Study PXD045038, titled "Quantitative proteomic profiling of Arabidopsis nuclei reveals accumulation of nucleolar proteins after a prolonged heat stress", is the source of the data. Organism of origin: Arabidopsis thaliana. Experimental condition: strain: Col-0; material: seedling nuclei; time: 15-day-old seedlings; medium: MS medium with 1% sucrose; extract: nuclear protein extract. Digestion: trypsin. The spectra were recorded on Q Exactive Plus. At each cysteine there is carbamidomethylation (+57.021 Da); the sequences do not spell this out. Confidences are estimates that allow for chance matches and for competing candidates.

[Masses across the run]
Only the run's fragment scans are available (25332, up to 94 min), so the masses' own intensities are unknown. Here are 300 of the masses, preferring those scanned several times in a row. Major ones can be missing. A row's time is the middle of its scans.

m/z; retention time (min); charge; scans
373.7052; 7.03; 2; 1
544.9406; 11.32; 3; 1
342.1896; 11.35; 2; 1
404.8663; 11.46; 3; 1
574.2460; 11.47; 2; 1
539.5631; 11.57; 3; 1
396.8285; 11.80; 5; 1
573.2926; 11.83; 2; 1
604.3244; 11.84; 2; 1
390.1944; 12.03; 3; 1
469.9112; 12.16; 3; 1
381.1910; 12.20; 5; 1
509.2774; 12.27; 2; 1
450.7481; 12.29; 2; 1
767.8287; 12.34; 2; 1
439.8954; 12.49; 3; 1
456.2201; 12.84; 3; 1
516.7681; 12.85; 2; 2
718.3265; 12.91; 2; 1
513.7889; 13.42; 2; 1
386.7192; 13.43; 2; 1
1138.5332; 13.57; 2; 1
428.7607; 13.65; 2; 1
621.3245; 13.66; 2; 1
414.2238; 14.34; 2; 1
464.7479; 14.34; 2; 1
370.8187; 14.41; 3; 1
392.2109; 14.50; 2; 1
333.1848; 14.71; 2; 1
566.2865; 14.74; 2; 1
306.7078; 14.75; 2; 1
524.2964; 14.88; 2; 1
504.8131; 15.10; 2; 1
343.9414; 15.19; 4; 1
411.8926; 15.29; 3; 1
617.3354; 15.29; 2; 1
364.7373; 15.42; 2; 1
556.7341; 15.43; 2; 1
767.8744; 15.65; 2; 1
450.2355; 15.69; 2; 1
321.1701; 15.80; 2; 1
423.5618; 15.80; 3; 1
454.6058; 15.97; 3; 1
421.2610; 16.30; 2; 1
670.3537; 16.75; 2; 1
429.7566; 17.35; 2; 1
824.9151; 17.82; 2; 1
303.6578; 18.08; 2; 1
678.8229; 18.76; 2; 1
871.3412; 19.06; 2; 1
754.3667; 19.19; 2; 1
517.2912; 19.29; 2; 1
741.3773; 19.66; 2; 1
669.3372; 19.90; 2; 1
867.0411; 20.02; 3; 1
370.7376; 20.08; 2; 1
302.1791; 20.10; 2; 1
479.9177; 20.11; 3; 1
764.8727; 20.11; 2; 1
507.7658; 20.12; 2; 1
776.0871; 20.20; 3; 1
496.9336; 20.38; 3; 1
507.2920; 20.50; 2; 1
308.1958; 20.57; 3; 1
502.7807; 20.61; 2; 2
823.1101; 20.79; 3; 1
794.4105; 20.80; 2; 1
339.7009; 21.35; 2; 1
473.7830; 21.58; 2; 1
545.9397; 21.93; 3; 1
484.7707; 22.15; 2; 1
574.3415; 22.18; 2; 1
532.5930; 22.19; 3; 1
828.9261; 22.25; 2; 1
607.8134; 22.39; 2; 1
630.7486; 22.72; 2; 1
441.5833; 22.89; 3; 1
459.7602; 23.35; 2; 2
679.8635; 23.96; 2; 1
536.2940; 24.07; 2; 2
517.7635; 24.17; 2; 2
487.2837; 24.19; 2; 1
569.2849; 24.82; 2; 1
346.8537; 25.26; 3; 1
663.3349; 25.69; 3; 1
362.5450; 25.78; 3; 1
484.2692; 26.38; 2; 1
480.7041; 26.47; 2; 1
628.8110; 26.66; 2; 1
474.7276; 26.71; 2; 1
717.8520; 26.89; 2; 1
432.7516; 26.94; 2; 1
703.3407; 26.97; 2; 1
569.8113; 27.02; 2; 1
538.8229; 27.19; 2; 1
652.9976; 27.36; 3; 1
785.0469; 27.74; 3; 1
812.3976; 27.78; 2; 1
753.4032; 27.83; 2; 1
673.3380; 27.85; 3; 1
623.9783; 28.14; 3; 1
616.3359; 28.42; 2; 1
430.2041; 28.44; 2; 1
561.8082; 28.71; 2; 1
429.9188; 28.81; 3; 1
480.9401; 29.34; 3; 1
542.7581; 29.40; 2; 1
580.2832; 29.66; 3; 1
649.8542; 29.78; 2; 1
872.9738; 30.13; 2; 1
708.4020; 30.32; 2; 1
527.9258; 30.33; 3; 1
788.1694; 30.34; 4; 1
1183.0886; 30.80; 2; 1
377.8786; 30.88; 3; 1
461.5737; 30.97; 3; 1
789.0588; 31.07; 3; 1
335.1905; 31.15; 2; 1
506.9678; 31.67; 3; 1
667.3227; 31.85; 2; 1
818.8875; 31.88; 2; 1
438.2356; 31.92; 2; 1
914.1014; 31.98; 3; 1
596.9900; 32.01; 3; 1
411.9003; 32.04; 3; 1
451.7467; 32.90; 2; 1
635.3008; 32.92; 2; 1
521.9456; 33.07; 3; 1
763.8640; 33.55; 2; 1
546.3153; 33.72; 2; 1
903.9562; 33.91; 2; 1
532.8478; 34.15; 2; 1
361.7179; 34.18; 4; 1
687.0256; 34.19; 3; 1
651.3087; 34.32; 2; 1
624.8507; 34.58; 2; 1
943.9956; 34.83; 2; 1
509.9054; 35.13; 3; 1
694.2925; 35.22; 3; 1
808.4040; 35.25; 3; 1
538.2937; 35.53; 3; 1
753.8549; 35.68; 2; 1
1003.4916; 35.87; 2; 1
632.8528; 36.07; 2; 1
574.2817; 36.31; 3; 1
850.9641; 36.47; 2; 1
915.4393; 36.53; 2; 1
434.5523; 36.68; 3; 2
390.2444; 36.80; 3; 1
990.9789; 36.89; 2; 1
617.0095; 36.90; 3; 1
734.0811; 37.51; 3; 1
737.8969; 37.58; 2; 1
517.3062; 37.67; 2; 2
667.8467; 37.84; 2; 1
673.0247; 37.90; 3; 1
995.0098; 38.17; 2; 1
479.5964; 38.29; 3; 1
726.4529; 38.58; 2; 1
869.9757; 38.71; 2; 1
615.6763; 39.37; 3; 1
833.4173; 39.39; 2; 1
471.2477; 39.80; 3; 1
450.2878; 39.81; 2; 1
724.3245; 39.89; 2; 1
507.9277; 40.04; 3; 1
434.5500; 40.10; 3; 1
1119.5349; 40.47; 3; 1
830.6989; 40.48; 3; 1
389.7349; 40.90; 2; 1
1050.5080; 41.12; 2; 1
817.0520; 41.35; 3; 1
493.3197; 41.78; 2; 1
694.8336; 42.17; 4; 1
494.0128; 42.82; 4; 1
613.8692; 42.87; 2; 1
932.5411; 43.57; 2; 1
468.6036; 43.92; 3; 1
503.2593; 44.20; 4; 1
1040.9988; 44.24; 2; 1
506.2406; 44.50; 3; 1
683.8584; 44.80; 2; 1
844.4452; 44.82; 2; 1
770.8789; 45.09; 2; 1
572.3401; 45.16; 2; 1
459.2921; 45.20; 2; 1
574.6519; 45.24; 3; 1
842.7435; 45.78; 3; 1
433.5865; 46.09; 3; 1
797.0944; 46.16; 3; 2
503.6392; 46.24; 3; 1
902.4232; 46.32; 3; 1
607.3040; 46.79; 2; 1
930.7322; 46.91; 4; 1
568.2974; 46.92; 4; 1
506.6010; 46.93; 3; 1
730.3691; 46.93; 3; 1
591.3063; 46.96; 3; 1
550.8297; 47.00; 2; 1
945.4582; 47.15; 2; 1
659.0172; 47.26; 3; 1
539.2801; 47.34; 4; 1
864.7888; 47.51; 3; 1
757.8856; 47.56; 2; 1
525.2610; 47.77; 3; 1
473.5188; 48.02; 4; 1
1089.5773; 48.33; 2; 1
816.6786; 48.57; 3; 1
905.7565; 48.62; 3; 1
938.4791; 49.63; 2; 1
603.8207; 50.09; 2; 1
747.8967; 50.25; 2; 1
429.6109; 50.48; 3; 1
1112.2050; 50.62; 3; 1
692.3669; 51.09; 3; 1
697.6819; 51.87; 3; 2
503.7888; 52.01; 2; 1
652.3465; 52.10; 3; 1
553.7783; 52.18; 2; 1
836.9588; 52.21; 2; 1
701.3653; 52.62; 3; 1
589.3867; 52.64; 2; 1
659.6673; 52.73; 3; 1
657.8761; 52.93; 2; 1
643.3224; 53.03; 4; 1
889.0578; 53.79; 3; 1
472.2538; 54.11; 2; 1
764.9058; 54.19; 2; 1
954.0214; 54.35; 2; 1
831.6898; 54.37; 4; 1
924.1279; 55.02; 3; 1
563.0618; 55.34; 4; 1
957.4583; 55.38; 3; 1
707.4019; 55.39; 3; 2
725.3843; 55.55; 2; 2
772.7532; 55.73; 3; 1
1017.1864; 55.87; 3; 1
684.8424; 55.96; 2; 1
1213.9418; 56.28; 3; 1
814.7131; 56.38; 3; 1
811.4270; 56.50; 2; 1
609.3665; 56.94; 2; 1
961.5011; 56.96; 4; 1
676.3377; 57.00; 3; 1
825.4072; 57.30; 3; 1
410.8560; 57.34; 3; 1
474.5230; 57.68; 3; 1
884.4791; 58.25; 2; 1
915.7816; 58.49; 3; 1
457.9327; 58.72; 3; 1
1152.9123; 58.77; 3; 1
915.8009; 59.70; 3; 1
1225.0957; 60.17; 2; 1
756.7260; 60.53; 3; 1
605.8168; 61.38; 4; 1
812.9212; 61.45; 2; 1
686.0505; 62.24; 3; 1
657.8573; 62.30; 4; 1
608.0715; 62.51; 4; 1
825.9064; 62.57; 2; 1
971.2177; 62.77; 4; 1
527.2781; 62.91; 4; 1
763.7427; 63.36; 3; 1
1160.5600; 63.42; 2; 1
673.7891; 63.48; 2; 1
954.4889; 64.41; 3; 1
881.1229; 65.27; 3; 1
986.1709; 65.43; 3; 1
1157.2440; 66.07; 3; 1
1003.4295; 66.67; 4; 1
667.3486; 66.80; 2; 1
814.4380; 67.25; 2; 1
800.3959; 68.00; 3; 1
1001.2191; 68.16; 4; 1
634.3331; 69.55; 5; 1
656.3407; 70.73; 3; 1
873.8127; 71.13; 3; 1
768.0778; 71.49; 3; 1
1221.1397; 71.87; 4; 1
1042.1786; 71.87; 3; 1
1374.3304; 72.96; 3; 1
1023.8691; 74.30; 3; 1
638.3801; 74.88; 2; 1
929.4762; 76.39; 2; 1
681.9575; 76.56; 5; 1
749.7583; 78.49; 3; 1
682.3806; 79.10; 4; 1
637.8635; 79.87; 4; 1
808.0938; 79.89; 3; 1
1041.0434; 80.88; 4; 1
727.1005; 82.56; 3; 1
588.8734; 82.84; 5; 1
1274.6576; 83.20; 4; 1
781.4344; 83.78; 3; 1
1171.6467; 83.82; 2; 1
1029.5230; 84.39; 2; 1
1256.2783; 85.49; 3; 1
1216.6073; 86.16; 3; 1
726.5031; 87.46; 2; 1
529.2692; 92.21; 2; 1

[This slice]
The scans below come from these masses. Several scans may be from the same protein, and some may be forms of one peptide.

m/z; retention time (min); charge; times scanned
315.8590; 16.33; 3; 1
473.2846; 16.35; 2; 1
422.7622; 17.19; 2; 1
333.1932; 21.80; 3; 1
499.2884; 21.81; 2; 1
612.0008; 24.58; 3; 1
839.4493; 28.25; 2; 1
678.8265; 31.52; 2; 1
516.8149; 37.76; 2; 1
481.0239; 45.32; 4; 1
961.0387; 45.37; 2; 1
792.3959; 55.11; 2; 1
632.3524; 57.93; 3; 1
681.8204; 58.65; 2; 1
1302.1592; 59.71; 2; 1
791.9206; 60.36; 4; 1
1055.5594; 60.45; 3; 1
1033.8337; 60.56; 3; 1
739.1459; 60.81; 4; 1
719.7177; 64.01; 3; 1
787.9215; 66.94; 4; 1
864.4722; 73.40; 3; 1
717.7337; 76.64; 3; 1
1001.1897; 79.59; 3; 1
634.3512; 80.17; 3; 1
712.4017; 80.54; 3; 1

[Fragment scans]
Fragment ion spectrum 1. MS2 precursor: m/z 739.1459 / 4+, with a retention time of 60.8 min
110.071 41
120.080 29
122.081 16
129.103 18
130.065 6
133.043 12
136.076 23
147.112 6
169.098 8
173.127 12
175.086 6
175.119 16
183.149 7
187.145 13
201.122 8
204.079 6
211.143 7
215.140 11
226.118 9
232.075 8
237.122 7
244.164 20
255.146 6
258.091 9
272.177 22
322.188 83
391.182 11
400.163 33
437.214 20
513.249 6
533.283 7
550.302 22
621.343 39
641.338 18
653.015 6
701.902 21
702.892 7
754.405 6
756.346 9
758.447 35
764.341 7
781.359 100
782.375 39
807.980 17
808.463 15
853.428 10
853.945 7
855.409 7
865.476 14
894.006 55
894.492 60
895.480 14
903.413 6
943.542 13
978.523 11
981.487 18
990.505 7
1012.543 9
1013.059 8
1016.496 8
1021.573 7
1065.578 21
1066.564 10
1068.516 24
Marked peaks: 175.12 is y1; 322.19 is y2; 437.21 is y3; 550.30 is y4; 621.34 is y5; 781.36 is y6; 391.18 is y6^2+; 981.49 is y8; 1068.52 is y9; 215.14 is b2; 701.90 is b12^2+; 758.45 is b13^2+; 807.98 is b14^2+; 865.48 is b15^2+; 894.01 is b16^2+; 943.54 is b17^2+; 764.34 is y6-17; 990.51 is b8-18; 978.52 is b18-17^2+; 1021.57 is b19-18^2+; 187.15 is a2; 169.10 is internal-PA; 173.13 is internal-SI-28; 201.12 is internal-SI; 204.08 is internal-CA-28; 232.08 is internal-CA; 110.07 is immonium H; 120.08 is immonium F; 133.04 is immonium C(cam); 136.08 is immonium Y
Best match: TLLDHYKHPALLLVDGVSSICALDFR (0.99)
Probable co-eluting peptide: DFHIGWFIHPLVYGEYPK/3 at m/z 740.04, with 147.11 is y1; 244.16 is y2; 400.16 is b3; 513.25 is b4; 756.35 is b6; 903.41 is b7; 1016.50 is b8

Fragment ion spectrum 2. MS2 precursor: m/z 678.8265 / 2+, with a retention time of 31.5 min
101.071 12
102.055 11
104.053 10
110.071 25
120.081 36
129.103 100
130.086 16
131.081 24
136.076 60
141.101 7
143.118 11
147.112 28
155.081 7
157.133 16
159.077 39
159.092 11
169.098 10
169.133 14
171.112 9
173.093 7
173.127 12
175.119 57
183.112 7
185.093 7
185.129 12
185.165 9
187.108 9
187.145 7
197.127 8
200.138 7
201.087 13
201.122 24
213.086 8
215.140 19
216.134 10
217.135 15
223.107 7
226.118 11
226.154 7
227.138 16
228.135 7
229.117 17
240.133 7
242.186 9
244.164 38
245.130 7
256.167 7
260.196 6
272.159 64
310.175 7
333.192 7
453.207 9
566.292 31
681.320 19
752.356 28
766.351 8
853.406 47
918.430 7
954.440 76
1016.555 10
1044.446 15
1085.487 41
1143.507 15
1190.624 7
Marked peaks: 175.12 is y1; 453.21 is y3; 566.29 is y4; 681.32 is y5; 752.36 is y6; 853.41 is y7; 954.44 is y8; 1085.49 is y9; 159.08 is b2; 272.16 is b3; 131.08 is a2; 244.16 is a3; 155.08 is internal-TA-18; 157.13 is internal-AL-28; 173.09 is internal-TA; 185.13 is internal-AL; 201.12 is internal-DL-28; 217.14 is internal-LM-28; 229.12 is internal-DL; 245.13 is internal-LM; 104.05 is immonium M; 136.08 is immonium Y
Best match: SALMTTADLYDR (0.99)

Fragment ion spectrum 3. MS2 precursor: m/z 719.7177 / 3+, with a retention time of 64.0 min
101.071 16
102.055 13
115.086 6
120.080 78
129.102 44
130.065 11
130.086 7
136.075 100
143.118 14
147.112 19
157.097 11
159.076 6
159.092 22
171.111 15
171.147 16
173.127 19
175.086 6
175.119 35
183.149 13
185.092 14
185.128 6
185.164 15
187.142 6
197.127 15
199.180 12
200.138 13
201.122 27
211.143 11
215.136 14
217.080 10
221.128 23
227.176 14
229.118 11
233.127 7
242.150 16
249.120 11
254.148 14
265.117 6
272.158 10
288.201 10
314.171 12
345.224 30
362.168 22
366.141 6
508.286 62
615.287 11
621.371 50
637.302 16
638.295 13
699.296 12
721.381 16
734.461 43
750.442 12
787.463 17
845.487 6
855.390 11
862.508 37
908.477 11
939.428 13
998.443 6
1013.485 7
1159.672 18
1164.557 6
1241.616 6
Marked peaks: 175.12 is y1; 288.20 is y2; 345.22 is y3; 508.29 is y4; 621.37 is y5; 734.46 is y6; 862.51 is y7; 1159.67 is y10; 171.11 is b2; 272.16 is b3; 637.30 is b5; 998.44 is b8; 845.49 is y7-17; 254.15 is b3-18; 1164.56 is b10-18; 143.12 is a2; 157.10 is internal-PS-28; 159.08 is internal-GT; 173.13 is internal-SI-28; 185.09 is internal-PS; 199.18 is internal-LL-28; 201.12 is internal-SI; 227.18 is internal-LL; 242.15 is internal-IQ; 265.12 is internal-TY; 362.17 is internal-PYT; 366.14 is internal-YW(ox); 101.07 is immonium Q; 136.08 is immonium Y; 159.09 is immonium W
Best match: LGTYW(ox)PYTPSIQLLYGLR (0.70)

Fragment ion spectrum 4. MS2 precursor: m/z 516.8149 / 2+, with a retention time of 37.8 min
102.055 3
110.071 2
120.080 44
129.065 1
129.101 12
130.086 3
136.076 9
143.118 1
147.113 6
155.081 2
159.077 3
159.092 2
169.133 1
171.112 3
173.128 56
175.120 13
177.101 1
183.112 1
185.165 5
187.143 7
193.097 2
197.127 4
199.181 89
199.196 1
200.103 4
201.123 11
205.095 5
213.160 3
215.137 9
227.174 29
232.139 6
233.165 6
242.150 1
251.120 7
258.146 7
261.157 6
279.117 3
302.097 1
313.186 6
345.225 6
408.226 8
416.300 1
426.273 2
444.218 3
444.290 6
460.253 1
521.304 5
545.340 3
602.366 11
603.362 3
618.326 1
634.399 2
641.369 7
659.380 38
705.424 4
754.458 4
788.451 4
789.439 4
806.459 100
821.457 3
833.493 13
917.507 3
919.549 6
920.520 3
Marked peaks: 175.12 is y1; 232.14 is y2; 345.23 is y3; 444.29 is y4; 545.34 is y5; 602.37 is y6; 659.38 is y7; 806.46 is y8; 919.55 is y9; 227.17 is b2; 641.37 is y7-18; 788.45 is y8-18; 789.44 is y8-17; 199.18 is a2; 143.12 is internal-IG-28; 159.08 is internal-GT; 171.11 is internal-IG; 185.17 is internal-VI-28; 213.16 is internal-VI; 120.08 is immonium F
Best match: IIFGGTVIGR (0.99)
Probable co-eluting peptide: SLGAAIIFNK/2 at m/z 517.31, with 147.11 is y1; 201.12 is b2; 258.15 is b3; 261.16 is y2; 408.23 is y3; 705.42 is y6; 833.49 is y8

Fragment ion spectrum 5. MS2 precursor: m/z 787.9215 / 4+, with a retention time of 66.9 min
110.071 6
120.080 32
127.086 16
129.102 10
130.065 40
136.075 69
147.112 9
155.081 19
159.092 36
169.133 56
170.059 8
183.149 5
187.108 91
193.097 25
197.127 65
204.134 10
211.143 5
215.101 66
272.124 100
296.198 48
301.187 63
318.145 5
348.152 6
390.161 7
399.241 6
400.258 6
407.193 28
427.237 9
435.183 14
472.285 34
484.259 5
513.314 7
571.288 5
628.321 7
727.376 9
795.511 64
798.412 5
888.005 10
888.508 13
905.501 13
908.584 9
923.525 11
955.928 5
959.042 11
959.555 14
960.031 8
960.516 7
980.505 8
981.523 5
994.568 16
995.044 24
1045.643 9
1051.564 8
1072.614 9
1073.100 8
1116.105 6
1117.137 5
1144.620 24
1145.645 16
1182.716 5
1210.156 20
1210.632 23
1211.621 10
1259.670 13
Marked peaks: 472.29 is y4; 795.51 is y7; 908.58 is y8; 1045.64 is y9; 1182.72 is y10; 888.01 is y15^2+; 923.53 is y16^2+; 959.04 is y17^2+; 994.57 is y18^2+; 1072.61 is y20^2+; 1116.11 is y21^2+; 1144.62 is y22^2+; 1210.16 is y23^2+; 1259.67 is y24^2+; 905.50 is y26^3+; 215.10 is b2; 272.12 is b3; 435.18 is b4; 187.11 is a2; 407.19 is a4; 169.13 is internal-PV-28; 183.15 is internal-IP-28; 197.13 is internal-PV; 211.14 is internal-IP; 296.20 is internal-PVV; 318.15 is internal-GYP; 427.24 is internal-PVVM; 484.26 is internal-PVVMG; 571.29 is internal-PVVMGS; 110.07 is immonium H; 136.08 is immonium Y; 888.51 is y15^2+ isotope
Best match: DVGYPVVMGSGVAAASTYLQHHIPLIPSRI (0.99)

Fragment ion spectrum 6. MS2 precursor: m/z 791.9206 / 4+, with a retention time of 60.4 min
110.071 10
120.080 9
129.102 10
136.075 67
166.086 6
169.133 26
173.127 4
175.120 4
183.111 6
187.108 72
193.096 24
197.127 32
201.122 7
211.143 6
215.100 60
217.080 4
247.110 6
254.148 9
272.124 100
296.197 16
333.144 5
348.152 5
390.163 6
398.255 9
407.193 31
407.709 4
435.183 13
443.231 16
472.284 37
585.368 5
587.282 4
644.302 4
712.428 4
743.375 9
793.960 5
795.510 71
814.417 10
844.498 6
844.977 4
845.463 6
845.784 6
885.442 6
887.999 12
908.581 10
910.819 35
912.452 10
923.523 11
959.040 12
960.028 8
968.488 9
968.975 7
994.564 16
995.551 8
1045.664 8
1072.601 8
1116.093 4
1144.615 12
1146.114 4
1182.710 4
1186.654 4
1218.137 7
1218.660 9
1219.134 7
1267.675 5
Against scan 5, this peptide measures about 16.00 Da heavier. The peaks in common include scan 5's y9, y10, y15^2+, y16^2+, y17^2+, y18^2+, y20^2+ and y22^2+. Shifted by that mass, divided by the ion's charge: that scan's y23^2+ to 1218.14, y24^2+ to 1267.68, y26^3+ to 910.82.
Marked peaks: 472.28 is y4; 585.37 is y5; 795.51 is y7; 398.26 is y7^2+; 908.58 is y8; 1045.66 is y9; 1182.71 is y10; 712.43 is y12^2+; 793.96 is y13^2+; 844.50 is y14^2+; 888.00 is y15^2+; 923.52 is y16^2+; 959.04 is y17^2+; 994.56 is y18^2+; 1072.60 is y20^2+; 1144.62 is y22^2+; 1218.14 is y23^2+; 1267.68 is y24^2+; 845.46 is y24^3+; 910.82 is y26^3+; 215.10 is b2; 272.12 is b3; 435.18 is b4; 187.11 is a2; 407.19 is a4; 169.13 is internal-PV-28; 197.13 is internal-PV; 211.14 is internal-IP; 247.11 is internal-VM(ox); 296.20 is internal-PVV; 443.23 is internal-PVVM(ox); 587.28 is internal-PVVM(ox)GS; 110.07 is immonium H; 136.08 is immonium Y
Best match: DVGYPVVM(ox)GSGVAAASTYLQHHIPLIPSRI (0.99)

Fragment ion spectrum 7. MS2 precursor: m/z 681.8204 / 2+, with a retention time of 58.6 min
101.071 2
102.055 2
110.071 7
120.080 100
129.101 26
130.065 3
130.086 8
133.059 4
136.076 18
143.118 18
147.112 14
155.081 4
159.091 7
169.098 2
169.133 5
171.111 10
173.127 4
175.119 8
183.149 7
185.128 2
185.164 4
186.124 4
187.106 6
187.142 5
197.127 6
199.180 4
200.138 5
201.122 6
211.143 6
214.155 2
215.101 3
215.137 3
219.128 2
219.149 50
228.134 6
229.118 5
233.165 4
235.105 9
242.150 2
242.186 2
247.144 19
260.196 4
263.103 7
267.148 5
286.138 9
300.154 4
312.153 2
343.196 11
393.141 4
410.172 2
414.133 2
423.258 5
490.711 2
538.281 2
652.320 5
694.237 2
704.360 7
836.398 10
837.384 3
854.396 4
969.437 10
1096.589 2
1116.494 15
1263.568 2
Marked peaks: 147.11 is y1; 260.20 is y2; 423.26 is y3; 538.28 is y4; 652.32 is y5; 854.40 is y6; 969.44 is y7; 1116.49 is y8; 1263.57 is y9; 247.14 is b2; 129.10 is y1-18; 130.09 is y1-17; 242.19 is y2-18; 836.40 is y6-18; 837.38 is y6-17; 219.15 is a2; 235.11 is internal-FD-28; 263.10 is internal-FD; 393.14 is internal-NDY; 410.17 is internal-FFD; 120.08 is immonium F; 136.08 is immonium Y; 159.09 is immonium W
Best match: VFFDW(ox)NDYLK (0.90)

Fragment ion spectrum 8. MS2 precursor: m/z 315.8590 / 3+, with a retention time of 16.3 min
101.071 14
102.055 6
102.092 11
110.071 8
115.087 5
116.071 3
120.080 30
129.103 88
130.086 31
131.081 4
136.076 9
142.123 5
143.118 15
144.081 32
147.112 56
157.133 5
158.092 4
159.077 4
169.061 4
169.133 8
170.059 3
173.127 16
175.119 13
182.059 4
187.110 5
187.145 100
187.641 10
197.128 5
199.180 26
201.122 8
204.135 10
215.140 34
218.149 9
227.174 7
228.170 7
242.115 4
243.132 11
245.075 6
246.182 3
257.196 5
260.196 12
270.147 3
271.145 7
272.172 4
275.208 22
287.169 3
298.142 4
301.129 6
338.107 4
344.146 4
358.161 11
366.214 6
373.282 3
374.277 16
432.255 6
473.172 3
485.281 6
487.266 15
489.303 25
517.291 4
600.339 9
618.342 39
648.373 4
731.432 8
Marked peaks: 147.11 is y1; 275.21 is y2; 374.28 is y3; 187.64 is y3^2+; 489.30 is y4; 618.34 is y5; 731.43 is y6; 366.21 is y6^2+; 215.14 is b2; 129.10 is y1-18; 130.09 is y1-17; 257.20 is y2-18; 600.34 is y5-18; 197.13 is b2-18; 187.15 is a2; 199.18 is internal-LL-28; 227.17 is internal-LL; 228.17 is internal-VK; 243.13 is internal-LE; 245.08 is internal-ED; 344.15 is internal-EDV; 358.16 is internal-LED; 102.06 is immonium E
Best match: TLLEDVKK (0.99)

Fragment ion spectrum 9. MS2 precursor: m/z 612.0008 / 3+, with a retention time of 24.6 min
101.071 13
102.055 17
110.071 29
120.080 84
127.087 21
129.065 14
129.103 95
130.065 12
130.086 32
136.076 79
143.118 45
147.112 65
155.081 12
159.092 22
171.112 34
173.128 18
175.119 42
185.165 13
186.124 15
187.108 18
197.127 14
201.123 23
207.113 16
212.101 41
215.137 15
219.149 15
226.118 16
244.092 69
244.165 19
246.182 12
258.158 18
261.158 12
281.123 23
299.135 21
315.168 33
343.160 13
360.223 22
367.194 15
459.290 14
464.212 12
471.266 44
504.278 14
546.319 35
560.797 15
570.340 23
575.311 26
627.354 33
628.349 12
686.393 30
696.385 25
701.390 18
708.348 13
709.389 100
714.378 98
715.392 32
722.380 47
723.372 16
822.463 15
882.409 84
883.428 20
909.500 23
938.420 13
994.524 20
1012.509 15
Marked peaks: 147.11 is y1; 246.18 is y2; 360.22 is y3; 459.29 is y4; 546.32 is y5; 709.39 is y6; 822.46 is y7; 909.50 is y8; 560.80 is y10^2+; 471.27 is b4; 570.34 is b5; 627.35 is b6; 714.38 is b7; 1012.51 is b10; 129.10 is y1-18; 130.09 is y1-17; 120.08 is b2-17^2+; 696.39 is b7-18; 994.52 is b10-18; 686.39 is a7; 173.13 is internal-VT-28; 187.11 is internal-SV; 201.12 is internal-VT; 212.10 is internal-PN; 281.12 is internal-SPN-18; 299.14 is internal-SPN; 464.21 is internal-YSVN; 136.08 is immonium Y
Best match: RVTNVGSPNSIYSVNVK (0.99)

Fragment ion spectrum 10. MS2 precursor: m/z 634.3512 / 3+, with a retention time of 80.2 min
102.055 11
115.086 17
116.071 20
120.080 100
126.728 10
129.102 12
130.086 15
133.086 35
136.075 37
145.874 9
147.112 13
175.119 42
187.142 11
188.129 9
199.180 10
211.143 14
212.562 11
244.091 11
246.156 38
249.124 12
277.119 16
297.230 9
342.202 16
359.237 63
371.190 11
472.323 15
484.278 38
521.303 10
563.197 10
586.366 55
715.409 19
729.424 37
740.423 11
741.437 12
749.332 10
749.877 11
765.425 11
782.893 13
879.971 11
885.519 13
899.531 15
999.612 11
Marked peaks: 175.12 is y1; 246.16 is y2; 359.24 is y3; 472.32 is y4; 586.37 is y5; 729.42 is y6; 899.53 is y8; 371.19 is b4; 484.28 is b5; 115.09 is a2; 249.12 is internal-FE-28; 277.12 is internal-FE; 342.20 is internal-LDL; 102.06 is immonium E; 120.08 is immonium F
Best match: AALDLIFEEGLE(me)NIIAR (0.60) or AALDLIFE(me)EGLENIIAR (0.15) or AALDLIFEE(me)GLENIIAR (0.15)
Same sequence; the site is what is uncertain.

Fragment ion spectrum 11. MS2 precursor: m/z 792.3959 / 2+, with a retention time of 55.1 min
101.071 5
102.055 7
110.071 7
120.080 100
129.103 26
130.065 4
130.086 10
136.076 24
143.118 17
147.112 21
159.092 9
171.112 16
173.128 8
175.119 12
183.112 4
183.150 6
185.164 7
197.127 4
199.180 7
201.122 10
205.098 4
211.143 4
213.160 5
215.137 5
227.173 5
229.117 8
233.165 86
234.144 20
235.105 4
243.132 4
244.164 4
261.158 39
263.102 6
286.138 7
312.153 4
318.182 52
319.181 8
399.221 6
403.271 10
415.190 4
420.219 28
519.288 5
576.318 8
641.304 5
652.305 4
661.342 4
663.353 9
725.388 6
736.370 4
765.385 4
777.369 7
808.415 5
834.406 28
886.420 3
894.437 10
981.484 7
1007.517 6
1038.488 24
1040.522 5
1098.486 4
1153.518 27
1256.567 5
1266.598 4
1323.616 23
Marked peaks: 147.11 is y1; 234.14 is y2; 420.22 is y3; 519.29 is y4; 576.32 is y5; 663.35 is y6; 777.37 is y7; 834.41 is y8; 981.48 is y9; 1038.49 is y10; 1153.52 is y11; 1266.60 is y12; 1323.62 is y13; 261.16 is b2; 318.18 is b3; 129.10 is y1-18; 130.09 is y1-17; 233.17 is a2; 143.12 is internal-LG-28; 171.11 is internal-LG; 201.12 is internal-LD-28; 205.10 is internal-GF; 229.12 is internal-LD; 286.14 is internal-GLD; 399.22 is internal-LGLD; 120.08 is immonium F; 159.09 is immonium W
Best match: FLGLDGFGNSGVWSK (0.99)

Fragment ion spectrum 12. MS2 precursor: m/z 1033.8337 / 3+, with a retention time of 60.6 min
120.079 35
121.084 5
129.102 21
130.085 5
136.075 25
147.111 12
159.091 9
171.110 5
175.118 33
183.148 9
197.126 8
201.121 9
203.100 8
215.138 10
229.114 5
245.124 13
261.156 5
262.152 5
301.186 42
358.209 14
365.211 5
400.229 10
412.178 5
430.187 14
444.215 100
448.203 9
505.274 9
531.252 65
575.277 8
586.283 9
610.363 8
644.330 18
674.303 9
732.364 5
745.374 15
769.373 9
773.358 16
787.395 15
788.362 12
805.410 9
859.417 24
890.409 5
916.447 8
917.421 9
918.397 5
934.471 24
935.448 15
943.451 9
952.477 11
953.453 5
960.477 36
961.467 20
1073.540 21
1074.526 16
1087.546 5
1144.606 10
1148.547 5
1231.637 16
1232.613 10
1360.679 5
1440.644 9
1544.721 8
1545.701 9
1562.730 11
Marked peaks: 175.12 is y1; 444.22 is y4; 531.25 is y5; 644.33 is y6; 745.37 is y7; 859.42 is y8; 960.48 is y9; 1073.54 is y10; 1144.61 is y11; 1231.64 is y12; 1360.68 is y13; 1562.73 is y14; 1074.53 is y21^2+; 203.10 is b2; 448.20 is b5; 805.41 is b8; 952.48 is b9; 943.45 is y9-17; 1544.72 is y14-18; 1545.70 is y14-17; 773.36 is y14-17^2+; 430.19 is b5-18; 674.30 is b7-18; 787.40 is b8-18; 934.47 is b9-18; 201.12 is internal-LS; 215.14 is internal-LT; 358.21 is internal-PFL; 120.08 is immonium F; 159.09 is immonium W; 121.08 is immonium F isotope
Best match: TTSGTPFLFPTTGTGAW(ox)ESALTNTLSPGDR (0.85)

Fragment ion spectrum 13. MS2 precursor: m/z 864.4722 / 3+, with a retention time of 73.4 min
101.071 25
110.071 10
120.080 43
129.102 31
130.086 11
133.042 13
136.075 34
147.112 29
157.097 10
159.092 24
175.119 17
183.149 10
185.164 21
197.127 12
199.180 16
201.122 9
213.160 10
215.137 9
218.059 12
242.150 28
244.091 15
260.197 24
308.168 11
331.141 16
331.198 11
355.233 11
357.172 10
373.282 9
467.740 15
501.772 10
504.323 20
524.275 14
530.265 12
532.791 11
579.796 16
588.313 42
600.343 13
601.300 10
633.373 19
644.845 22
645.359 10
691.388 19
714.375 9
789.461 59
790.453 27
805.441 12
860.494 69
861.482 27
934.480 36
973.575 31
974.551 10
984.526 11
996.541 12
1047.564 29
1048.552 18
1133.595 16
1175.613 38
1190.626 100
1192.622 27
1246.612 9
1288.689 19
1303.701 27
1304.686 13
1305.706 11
Marked peaks: 147.11 is y1; 260.20 is y2; 373.28 is y3; 504.32 is y4; 633.37 is y5; 789.46 is y7; 860.49 is y8; 973.58 is y9; 1133.60 is y10; 1190.63 is y11; 1303.70 is y12; 308.17 is b3; 691.39 is b7; 805.44 is b8; 934.48 is b9; 467.74 is b9^2+; 1047.56 is b10; 524.28 is b10^2+; 1175.61 is b11; 588.31 is b11^2+; 1288.69 is b12; 644.85 is b12^2+; 129.10 is y1-18; 130.09 is y1-17; 1048.55 is y19-18^2+; 579.80 is b11-17^2+; 157.10 is internal-GV; 218.06 is internal-GC; 242.15 is internal-LQ; 244.09 is internal-NE; 331.14 is internal-LGC; 355.23 is internal-LQL; 101.07 is immonium Q; 110.07 is immonium H; 133.04 is immonium C(cam)
Best match: IGHLGNVNELQLLGCLAGVEMILK (0.99)

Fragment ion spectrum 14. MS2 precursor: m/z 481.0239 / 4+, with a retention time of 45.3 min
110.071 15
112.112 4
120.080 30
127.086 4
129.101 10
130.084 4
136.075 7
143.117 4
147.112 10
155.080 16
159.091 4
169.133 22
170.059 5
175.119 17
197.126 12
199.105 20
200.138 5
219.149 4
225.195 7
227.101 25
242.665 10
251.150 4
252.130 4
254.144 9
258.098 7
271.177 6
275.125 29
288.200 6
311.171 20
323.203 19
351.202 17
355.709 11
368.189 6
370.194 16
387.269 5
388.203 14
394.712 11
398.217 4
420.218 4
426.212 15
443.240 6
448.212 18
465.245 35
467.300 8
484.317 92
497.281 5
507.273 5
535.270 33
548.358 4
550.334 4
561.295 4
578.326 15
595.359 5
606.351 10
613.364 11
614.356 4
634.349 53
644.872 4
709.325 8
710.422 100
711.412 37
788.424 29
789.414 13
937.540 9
Marked peaks: 175.12 is y1; 288.20 is y2; 387.27 is y3; 484.32 is y4; 242.67 is y4^2+; 613.36 is y5; 710.42 is y6; 355.71 is y6^2+; 937.54 is y8; 275.13 is b2; 388.20 is b3; 535.27 is b4; 634.35 is b5; 788.42 is b7; 394.71 is b7^2+; 443.24 is b8^2+; 271.18 is y2-17; 467.30 is y4-17; 595.36 is y5-18; 370.19 is b3-18; 606.35 is a5; 127.09 is internal-PG-28; 155.08 is internal-PG; 169.13 is internal-VP-28; 197.13 is internal-VP; 199.11 is internal-PE-28; 227.10 is internal-PE; 251.15 is internal-HL; 311.17 is internal-PVN; 351.20 is internal-VPGP; 368.19 is internal-GPVN; 398.22 is internal-HLF; 465.25 is internal-PGPVN; 578.33 is internal-PGPVNI; 110.07 is immonium H; 120.08 is immonium F
Best match: HHLFVPGPVNIPEPVIR (0.99)

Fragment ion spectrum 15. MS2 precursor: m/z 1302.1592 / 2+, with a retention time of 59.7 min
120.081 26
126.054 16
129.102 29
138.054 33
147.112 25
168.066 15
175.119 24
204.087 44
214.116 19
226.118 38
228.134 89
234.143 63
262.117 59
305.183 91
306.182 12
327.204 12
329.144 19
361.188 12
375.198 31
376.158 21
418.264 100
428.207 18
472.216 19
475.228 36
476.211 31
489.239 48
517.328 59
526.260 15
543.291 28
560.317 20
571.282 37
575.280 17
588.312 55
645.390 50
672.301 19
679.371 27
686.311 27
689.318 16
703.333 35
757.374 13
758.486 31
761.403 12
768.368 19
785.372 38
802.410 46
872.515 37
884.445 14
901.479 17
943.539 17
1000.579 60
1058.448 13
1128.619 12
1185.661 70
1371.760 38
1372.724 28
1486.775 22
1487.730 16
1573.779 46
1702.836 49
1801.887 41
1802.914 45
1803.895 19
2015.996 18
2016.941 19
Marked peaks: 147.11 is y1; 234.14 is y2; 305.18 is y3; 418.26 is y4; 517.33 is y5; 645.39 is y6; 758.49 is y7; 872.52 is y8; 943.54 is y9; 1000.58 is y10; 1128.62 is y11; 1185.66 is y12; 1371.76 is y13; 1486.78 is y14; 1573.78 is y15; 1702.84 is y16; 1801.89 is y17; 2016.00 is y19; 228.13 is b2; 375.20 is b3; 489.24 is b4; 588.31 is b5; 703.33 is b6; 802.41 is b7; 901.48 is b8; 129.10 is y1-18; 472.22 is b4-17; 571.28 is b5-17; 686.31 is b6-17; 785.37 is b7-17; 884.45 is b8-17; 560.32 is a5; 214.12 is internal-NV; 262.12 is internal-NF; 329.14 is internal-NVD; 361.19 is internal-FNV; 376.16 is internal-NFN; 475.23 is internal-NFNV; 476.21 is internal-FNVD; 120.08 is immonium F
Best match: LNFNVDVVESDWGQGANLQVLASK (0.99)

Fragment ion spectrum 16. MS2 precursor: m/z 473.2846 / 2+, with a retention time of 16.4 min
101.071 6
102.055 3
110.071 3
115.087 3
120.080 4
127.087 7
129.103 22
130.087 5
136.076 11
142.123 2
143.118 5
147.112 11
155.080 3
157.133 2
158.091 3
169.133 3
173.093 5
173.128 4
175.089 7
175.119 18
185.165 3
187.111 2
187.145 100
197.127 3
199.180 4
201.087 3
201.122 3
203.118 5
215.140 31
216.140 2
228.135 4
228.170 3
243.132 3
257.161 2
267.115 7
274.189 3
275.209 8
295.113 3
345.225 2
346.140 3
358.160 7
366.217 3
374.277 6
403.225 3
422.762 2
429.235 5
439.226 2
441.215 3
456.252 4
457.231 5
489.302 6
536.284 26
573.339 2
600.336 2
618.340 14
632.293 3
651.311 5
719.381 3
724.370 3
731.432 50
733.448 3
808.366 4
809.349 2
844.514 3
The same neutral mass as scan 8, in a different charge state and at about the same time. The peaks in common include that scan's b2, y1, y2, y3, y4, y5, y6 and y6^2+.
Marked peaks: 147.11 is y1; 275.21 is y2; 374.28 is y3; 489.30 is y4; 618.34 is y5; 731.43 is y6; 366.22 is y6^2+; 844.51 is y7; 422.76 is y7^2+; 215.14 is b2; 129.10 is y1-18; 130.09 is y1-17; 600.34 is y5-18; 197.13 is b2-18; 187.15 is a2; 228.17 is internal-VK; 243.13 is internal-LE; 358.16 is internal-LED; 457.23 is internal-LEDV; 102.06 is immonium E
Best match: TLLEDVKK (0.99)

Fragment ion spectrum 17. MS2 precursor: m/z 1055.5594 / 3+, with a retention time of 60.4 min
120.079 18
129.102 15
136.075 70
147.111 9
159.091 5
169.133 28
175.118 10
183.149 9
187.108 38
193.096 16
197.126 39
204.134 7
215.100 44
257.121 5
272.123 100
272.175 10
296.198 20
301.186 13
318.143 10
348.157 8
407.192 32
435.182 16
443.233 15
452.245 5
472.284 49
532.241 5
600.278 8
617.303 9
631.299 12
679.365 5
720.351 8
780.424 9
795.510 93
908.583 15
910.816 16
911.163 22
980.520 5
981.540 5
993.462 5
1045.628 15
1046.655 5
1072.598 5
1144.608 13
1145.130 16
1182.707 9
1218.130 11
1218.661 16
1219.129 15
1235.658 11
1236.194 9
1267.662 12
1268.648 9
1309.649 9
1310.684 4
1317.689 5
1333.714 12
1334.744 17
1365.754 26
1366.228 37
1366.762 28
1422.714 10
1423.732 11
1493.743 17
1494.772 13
The same neutral mass as scan 6, at another charge and at about the same time. Recurring here: that scan's y4, y7, y8, y10, y20^2+, y22^2+, y23^2+ and y24^2+.
Marked peaks: 472.28 is y4; 795.51 is y7; 908.58 is y8; 1045.63 is y9; 1182.71 is y10; 1072.60 is y20^2+; 1144.61 is y22^2+; 1218.13 is y23^2+; 1267.66 is y24^2+; 1365.75 is y26^2+; 215.10 is b2; 272.12 is b3; 435.18 is b4; 532.24 is b5; 631.30 is b6; 187.11 is a2; 169.13 is internal-PV-28; 197.13 is internal-PV; 318.14 is internal-GYP; 136.08 is immonium Y
Best match: DVGYPVVM(ox)GSGVAAASTYLQHHIPLIPSRI (0.90)

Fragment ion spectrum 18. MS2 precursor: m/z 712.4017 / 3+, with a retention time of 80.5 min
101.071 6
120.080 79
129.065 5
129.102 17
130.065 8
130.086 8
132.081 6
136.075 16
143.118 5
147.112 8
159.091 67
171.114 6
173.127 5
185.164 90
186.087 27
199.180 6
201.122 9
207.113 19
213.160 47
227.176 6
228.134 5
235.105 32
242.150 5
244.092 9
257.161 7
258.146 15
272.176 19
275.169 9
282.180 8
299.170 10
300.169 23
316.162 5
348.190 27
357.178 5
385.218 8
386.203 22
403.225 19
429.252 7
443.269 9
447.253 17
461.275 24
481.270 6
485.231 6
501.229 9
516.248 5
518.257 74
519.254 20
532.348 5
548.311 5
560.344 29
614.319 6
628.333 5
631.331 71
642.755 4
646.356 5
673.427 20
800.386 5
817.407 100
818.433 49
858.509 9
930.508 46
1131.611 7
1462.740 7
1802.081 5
Marked peaks: 147.11 is y1; 275.17 is y2; 403.23 is y3; 518.26 is y4; 631.33 is y5; 817.41 is y6; 930.51 is y7; 1462.74 is y12; 213.16 is b2; 447.25 is b4; 560.34 is b5; 673.43 is b6; 858.51 is b8; 129.10 is y1-18; 130.09 is y1-17; 257.16 is y2-18; 258.15 is y2-17; 385.22 is y3-18; 386.20 is y3-17; 501.23 is y4-17; 614.32 is y5-17; 800.39 is y6-17; 282.18 is b3-18; 429.25 is b4-18; 185.16 is a2; 532.35 is a5; 143.12 is internal-IG-28; 171.11 is internal-IG; 173.13 is internal-SL-28; 186.09 is internal-GQ; 201.12 is internal-SL; 207.11 is internal-SF-28; 235.11 is internal-SF; 244.09 is internal-DQ; 272.18 is internal-LW-28; 299.17 is internal-IGQ; 300.17 is internal-LW; 348.19 is internal-SFL; 461.28 is internal-SFLI; 485.23 is internal-IDQQ; 101.07 is immonium Q; 120.08 is immonium F; 159.09 is immonium W
Best match: IVSFLIGQFSLLWIDQQK (0.99)

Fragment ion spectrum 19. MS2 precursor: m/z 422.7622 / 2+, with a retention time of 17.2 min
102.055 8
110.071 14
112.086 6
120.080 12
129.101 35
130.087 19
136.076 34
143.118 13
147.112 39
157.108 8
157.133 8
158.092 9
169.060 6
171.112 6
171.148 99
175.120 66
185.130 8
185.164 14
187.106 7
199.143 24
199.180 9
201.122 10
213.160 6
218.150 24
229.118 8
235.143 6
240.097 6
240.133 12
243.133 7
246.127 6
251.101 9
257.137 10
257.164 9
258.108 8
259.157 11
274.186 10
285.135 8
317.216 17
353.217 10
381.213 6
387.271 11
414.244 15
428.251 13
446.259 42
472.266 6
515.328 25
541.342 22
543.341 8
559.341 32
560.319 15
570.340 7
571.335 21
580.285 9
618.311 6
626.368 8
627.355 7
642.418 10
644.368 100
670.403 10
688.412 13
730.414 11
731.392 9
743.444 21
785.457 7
Marked peaks: 175.12 is y1; 274.19 is y2; 541.34 is y5; 688.41 is y6; 472.27 is b4; 571.34 is b5; 670.40 is b6; 157.11 is y1-18; 158.09 is y1-17; 257.16 is y2-17; 543.34 is a5; 414.24 is p-17^2+; 112.09 is immonium R-17; 120.08 is immonium F
Best match: RFPAVVR (0.99)

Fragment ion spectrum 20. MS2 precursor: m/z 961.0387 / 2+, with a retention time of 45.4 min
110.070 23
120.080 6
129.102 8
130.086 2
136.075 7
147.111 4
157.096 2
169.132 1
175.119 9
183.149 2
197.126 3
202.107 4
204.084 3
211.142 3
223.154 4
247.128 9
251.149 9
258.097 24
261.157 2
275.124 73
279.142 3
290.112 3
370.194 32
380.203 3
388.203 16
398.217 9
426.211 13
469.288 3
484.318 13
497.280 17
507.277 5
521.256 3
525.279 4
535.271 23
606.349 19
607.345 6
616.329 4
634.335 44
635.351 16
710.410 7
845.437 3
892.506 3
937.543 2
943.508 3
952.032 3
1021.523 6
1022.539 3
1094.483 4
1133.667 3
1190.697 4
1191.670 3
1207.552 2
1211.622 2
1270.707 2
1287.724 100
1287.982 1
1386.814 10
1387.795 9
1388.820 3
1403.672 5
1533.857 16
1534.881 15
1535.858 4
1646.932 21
Same neutral mass as scan 14, at another charge and at about the same time. The peaks in common include that scan's b2, b3, b4, b5, y1, y4, y6 and y8.
Marked peaks: 175.12 is y1; 484.32 is y4; 710.41 is y6; 937.54 is y8; 1133.67 is y10; 1190.70 is y11; 1287.72 is y12; 1386.81 is y13; 1533.86 is y14; 1646.93 is y15; 892.51 is y16^2+; 275.12 is b2; 388.20 is b3; 535.27 is b4; 634.34 is b5; 606.35 is b11^2+; 1270.71 is y12-17; 635.35 is y12-18^2+; 370.19 is b3-18; 616.33 is b5-18; 247.13 is a2; 507.28 is a4; 952.03 is p-18^2+; 169.13 is internal-VP-28; 183.15 is internal-IP-28; 197.13 is internal-VP; 211.14 is internal-IP; 223.15 is internal-HL-28; 251.15 is internal-HL; 261.16 is internal-LF; 398.22 is internal-HLF; 497.28 is internal-HLFV; 110.07 is immonium H; 120.08 is immonium F
Best match: HHLFVPGPVNIPEPVIR (0.90)

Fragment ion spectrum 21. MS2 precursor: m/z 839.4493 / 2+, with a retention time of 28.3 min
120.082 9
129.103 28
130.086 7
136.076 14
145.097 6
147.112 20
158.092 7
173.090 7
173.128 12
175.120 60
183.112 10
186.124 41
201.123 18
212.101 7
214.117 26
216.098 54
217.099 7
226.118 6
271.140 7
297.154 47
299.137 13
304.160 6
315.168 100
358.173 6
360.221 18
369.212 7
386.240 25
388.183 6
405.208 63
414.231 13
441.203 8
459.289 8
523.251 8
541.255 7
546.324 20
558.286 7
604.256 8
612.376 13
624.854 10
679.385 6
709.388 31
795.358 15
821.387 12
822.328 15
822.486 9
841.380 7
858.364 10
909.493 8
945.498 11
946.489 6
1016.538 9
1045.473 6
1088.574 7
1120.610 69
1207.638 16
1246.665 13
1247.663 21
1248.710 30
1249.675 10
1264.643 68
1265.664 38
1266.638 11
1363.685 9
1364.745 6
Against scan 9, this peptide measures about 156.10 Da lighter. The peaks in common include that scan's y1, y3, y4, y5, y6 and y8. Shifted by that mass: that scan's b4 to 315.17 (b3 here), b7 to 558.29 (b6 here).
Marked peaks: 147.11 is y1; 360.22 is y3; 459.29 is y4; 546.32 is y5; 709.39 is y6; 822.49 is y7; 909.49 is y8; 1120.61 is y10; 1207.64 is y11; 1264.64 is y12; 201.12 is b2; 315.17 is b3; 414.23 is b4; 558.29 is b6; 129.10 is y1-18; 130.09 is y1-17; 1246.67 is y12-18; 183.11 is b2-18; 297.15 is b3-18; 541.26 is b6-17; 173.13 is a2; 386.24 is a4; 186.12 is internal-NV-28; 212.10 is internal-PN; 214.12 is internal-NV; 216.10 is internal-TN; 271.14 is internal-NVG; 358.17 is internal-NVGS; 136.08 is immonium Y; 217.10 is internal-TN isotope
Best match: VTNVGSPNSIYSVNVK (0.99)

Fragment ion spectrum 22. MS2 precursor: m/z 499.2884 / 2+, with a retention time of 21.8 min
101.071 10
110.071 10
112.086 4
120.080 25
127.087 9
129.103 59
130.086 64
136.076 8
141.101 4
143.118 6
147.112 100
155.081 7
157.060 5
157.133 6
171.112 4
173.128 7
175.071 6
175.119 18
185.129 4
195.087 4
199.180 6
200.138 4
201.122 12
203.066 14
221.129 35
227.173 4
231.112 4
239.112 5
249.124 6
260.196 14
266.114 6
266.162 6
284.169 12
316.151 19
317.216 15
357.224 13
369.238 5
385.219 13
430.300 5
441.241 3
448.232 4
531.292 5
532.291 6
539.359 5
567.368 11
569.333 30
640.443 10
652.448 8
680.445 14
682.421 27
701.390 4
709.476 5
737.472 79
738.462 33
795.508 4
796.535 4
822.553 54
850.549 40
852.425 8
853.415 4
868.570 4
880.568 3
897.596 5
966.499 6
Marked peaks: 147.11 is y1; 284.17 is y2; 385.22 is y3; 569.33 is y5; 682.42 is y6; 795.51 is y7; 203.07 is b2; 316.15 is b3; 129.10 is y1-18; 130.09 is y1-17; 266.16 is y2-18; 175.07 is a2; 110.07 is immonium H
Best match: SDILAITHK (0.99)
Probable co-eluting peptide: VTRPILGIK/2 at m/z 498.83, with 201.12 is b2; 260.20 is y2; 317.22 is y3; 357.22 is b3; 430.30 is y4; 680.45 is b6; 796.54 is y7; 850.55 is b8

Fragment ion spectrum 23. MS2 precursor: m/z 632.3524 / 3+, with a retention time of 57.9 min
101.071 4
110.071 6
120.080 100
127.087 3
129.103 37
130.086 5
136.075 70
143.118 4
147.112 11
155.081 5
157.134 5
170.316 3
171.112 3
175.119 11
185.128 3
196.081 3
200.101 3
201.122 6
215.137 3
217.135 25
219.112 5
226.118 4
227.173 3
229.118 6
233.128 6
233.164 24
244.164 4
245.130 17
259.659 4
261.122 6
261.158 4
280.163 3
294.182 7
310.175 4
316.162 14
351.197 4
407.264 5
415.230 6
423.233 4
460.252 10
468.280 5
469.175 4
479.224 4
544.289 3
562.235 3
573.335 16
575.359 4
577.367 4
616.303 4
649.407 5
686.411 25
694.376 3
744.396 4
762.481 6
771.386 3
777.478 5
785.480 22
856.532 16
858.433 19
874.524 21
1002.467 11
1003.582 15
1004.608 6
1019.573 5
Marked peaks: 147.11 is y1; 294.18 is y2; 407.26 is y3; 577.37 is y5; 777.48 is y7; 874.52 is y8; 544.29 is b5; 316.16 is b6^2+; 744.40 is b7; 858.43 is b8; 129.10 is y1-18; 130.09 is y1-17; 856.53 is y8-18; 1019.57 is y9-18; 226.12 is b2-17; 127.09 is internal-PG-28; 143.12 is internal-AV-28; 155.08 is internal-PG; 157.13 is internal-IA-28; 171.11 is internal-AV; 185.13 is internal-IA; 201.12 is internal-SL; 233.13 is internal-YP-28; 233.16 is internal-IF-28; 261.12 is internal-YP; 261.16 is internal-IF; 468.28 is internal-PSIAV; 616.30 is internal-PGFSLN; 120.08 is immonium F; 136.08 is immonium Y
Best match: KNPGFSLNYPSIAVIFK (0.99)

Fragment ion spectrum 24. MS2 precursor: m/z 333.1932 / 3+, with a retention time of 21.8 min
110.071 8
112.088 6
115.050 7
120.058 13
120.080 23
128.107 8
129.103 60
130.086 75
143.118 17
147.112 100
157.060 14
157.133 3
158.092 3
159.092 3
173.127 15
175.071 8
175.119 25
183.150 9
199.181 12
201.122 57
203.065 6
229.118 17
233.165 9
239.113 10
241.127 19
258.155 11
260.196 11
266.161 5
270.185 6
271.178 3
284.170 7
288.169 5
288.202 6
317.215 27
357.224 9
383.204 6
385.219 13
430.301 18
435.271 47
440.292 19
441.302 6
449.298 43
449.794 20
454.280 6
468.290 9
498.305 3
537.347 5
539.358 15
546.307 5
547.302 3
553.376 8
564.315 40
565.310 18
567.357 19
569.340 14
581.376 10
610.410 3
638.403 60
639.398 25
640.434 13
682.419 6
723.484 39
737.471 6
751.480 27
Same neutral mass as scan 22, at another charge and at about the same time. The peaks in common include scan 22's b2, y1, y2, y3, y5 and y6.
Marked peaks: 147.11 is y1; 284.17 is y2; 385.22 is y3; 498.31 is y4; 569.34 is y5; 682.42 is y6; 203.07 is b2; 129.10 is y1-18; 130.09 is y1-17; 266.16 is y2-18; 175.07 is a2; 110.07 is immonium H
Best match: SDILAITHK (0.99)
Probable co-eluting peptide: VTRPILGIK/3 at m/z 332.89, with 201.12 is b2; 260.20 is y2; 317.22 is y3; 357.22 is b3; 430.30 is y4; 567.36 is b5; 640.43 is y6

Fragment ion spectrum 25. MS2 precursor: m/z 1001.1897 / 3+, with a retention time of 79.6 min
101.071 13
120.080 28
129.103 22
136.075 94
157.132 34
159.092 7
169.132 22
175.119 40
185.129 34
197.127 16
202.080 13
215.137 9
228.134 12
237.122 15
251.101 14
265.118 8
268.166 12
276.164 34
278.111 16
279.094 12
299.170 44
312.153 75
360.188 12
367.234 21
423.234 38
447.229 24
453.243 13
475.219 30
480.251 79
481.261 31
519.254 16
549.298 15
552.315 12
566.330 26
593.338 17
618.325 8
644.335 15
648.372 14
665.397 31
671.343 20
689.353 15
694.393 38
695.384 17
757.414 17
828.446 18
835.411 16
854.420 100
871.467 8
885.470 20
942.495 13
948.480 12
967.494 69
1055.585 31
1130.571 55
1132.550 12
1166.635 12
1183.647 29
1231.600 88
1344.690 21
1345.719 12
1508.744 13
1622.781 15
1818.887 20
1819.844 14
Marked peaks: 175.12 is y1; 276.16 is y2; 423.23 is y3; 480.25 is y4; 593.34 is y5; 694.39 is y6; 854.42 is y7; 967.49 is y8; 1130.57 is y9; 1231.60 is y10; 1344.69 is y11; 1622.78 is y13; 1818.89 is y15; 185.13 is b2; 299.17 is b3; 453.24 is b5; 566.33 is b6; 665.40 is b7; 828.45 is b8; 942.50 is b9; 1055.59 is b10; 1183.65 is b11; 549.30 is b6-17; 648.37 is b7-17; 1166.64 is b11-17; 157.13 is a2; 169.13 is internal-PV-28; 197.13 is internal-PV; 215.14 is internal-IT; 228.13 is internal-IN; 237.12 is internal-TY-28; 251.10 is internal-DY-28; 265.12 is internal-TY; 268.17 is internal-PGL; 278.11 is internal-YN; 279.09 is internal-DY; 312.15 is internal-PVD; 367.23 is internal-PGLV; 475.22 is internal-PVDY; 519.25 is internal-YNIQ; 644.34 is internal-PGLVYN; 101.07 is immonium Q; 120.08 is immonium F; 136.08 is immonium Y
Best match: AINPGLVYNIQPVDYITYLCTLGFTR (0.99)

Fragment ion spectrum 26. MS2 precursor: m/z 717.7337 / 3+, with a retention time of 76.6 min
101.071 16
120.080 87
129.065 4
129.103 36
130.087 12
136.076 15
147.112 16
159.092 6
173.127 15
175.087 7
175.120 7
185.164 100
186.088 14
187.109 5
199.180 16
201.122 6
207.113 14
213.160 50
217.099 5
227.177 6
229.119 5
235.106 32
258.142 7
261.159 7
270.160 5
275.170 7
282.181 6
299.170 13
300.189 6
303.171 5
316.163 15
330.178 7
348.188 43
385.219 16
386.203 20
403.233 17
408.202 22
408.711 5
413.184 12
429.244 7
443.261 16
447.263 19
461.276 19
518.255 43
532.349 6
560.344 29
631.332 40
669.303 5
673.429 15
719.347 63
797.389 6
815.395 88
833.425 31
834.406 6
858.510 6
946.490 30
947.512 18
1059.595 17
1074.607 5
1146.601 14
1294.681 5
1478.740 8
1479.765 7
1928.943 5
Compared with scan 18, this peptide measures about 16.00 Da heavier. The peaks in common include that scan's b5, b6, b8, y1, y2, y3, y4 and y5. Shifted by that mass: scan 18's y7 to 946.49, y12 to 1478.74.
Marked peaks: 147.11 is y1; 275.17 is y2; 403.23 is y3; 518.26 is y4; 631.33 is y5; 833.43 is y6; 946.49 is y7; 1059.60 is y8; 1146.60 is y9; 1478.74 is y12; 213.16 is b2; 300.19 is b3; 447.26 is b4; 560.34 is b5; 673.43 is b6; 858.51 is b8; 129.10 is y1-18; 130.09 is y1-17; 258.14 is y2-17; 385.22 is y3-18; 386.20 is y3-17; 815.40 is y6-18; 408.20 is y6-18^2+; 282.18 is b3-18; 429.24 is b4-18; 1074.61 is b10-18; 185.16 is a2; 532.35 is a5; 173.13 is internal-SL-28; 186.09 is internal-GQ; 187.11 is internal-VS; 199.18 is internal-LI-28; 201.12 is internal-SL; 207.11 is internal-SF-28; 227.18 is internal-LI; 229.12 is internal-ID; 235.11 is internal-SF; 261.16 is internal-FL; 299.17 is internal-IGQ; 316.16 is internal-LW(ox); 461.28 is internal-SFLI; 101.07 is immonium Q; 120.08 is immonium F; 159.09 is immonium W
Best match: IVSFLIGQFSLLW(ox)IDQQK (0.90)

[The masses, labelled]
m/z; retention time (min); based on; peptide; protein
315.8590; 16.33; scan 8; TLLEDVKK; AGT1
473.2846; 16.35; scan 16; TLLEDVKK; AGT1
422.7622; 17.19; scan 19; RFPAVVR; SBT1.2
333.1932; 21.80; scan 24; SDILAITHK; SBT1.2
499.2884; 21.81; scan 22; SDILAITHK; SBT1.2
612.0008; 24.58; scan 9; RVTNVGSPNSIYSVNVK; SBT1.2
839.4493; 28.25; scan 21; VTNVGSPNSIYSVNVK; SBT1.2
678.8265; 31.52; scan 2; SALMTTADLYDR; SBT1.2
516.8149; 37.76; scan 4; IIFGGTVIGR; SBT1.2
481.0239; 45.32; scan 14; HHLFVPGPVNIPEPVIR; AGT1
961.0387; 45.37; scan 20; HHLFVPGPVNIPEPVIR; AGT1
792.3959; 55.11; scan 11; FLGLDGFGNSGVWSK; SBT1.2
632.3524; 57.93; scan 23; KNPGFSLNYPSIAVIFK; SBT1.2
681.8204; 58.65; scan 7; VFFDW(ox)NDYLK; AGT1
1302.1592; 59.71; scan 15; LNFNVDVVESDWGQGANLQVLASK; AGT1
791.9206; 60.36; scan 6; DVGYPVVM(ox)GSGVAAASTYLQHHIPLIPSRI; AGT1
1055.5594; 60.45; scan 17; DVGYPVVM(ox)GSGVAAASTYLQHHIPLIPSRI; AGT1
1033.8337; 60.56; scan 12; TTSGTPFLFPTTGTGAW(ox)ESALTNTLSPGDR; AGT1
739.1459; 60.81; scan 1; TLLDHYKHPALLLVDGVSSICALDFR; AGT1
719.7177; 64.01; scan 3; LGTYW(ox)PYTPSIQLLYGLR (uncertain); AGT1, if the peptide is right
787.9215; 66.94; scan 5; DVGYPVVMGSGVAAASTYLQHHIPLIPSRI; AGT1
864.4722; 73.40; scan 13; IGHLGNVNELQLLGCLAGVEMILK; AGT1
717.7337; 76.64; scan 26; IVSFLIGQFSLLW(ox)IDQQK; AGT1
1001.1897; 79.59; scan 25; AINPGLVYNIQPVDYITYLCTLGFTR; SBT1.2
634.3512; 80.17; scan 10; AALDLIFEEGLE(me)NIIAR (site uncertain); AGT1
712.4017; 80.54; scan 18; IVSFLIGQFSLLWIDQQK; AGT1

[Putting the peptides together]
- Scans 1, 5, 6, 7, 8, 10, 12, 13, 14, 15, 16, 17, 18, 20 and 26: 10 peptides of Serine--glyoxylate aminotransferase (AGT1, Q56YA5). These scans cover residues 10-26, 46-53, 57-104, 106-129, 161-186, 230-239, 261-277 and 348-401 of its 401 residues. Scan 3 may belong here too.
- Scans 2, 4, 9, 11, 19, 21, 22, 23, 24 and 25: 9 peptides of Subtilisin-like protease SBT1.2 (SBT1.2, O64495). These scans cover residues 119-133, 350-356, 481-490, 579-590, 617-651, 661-677 and 688-704 of its 775 residues.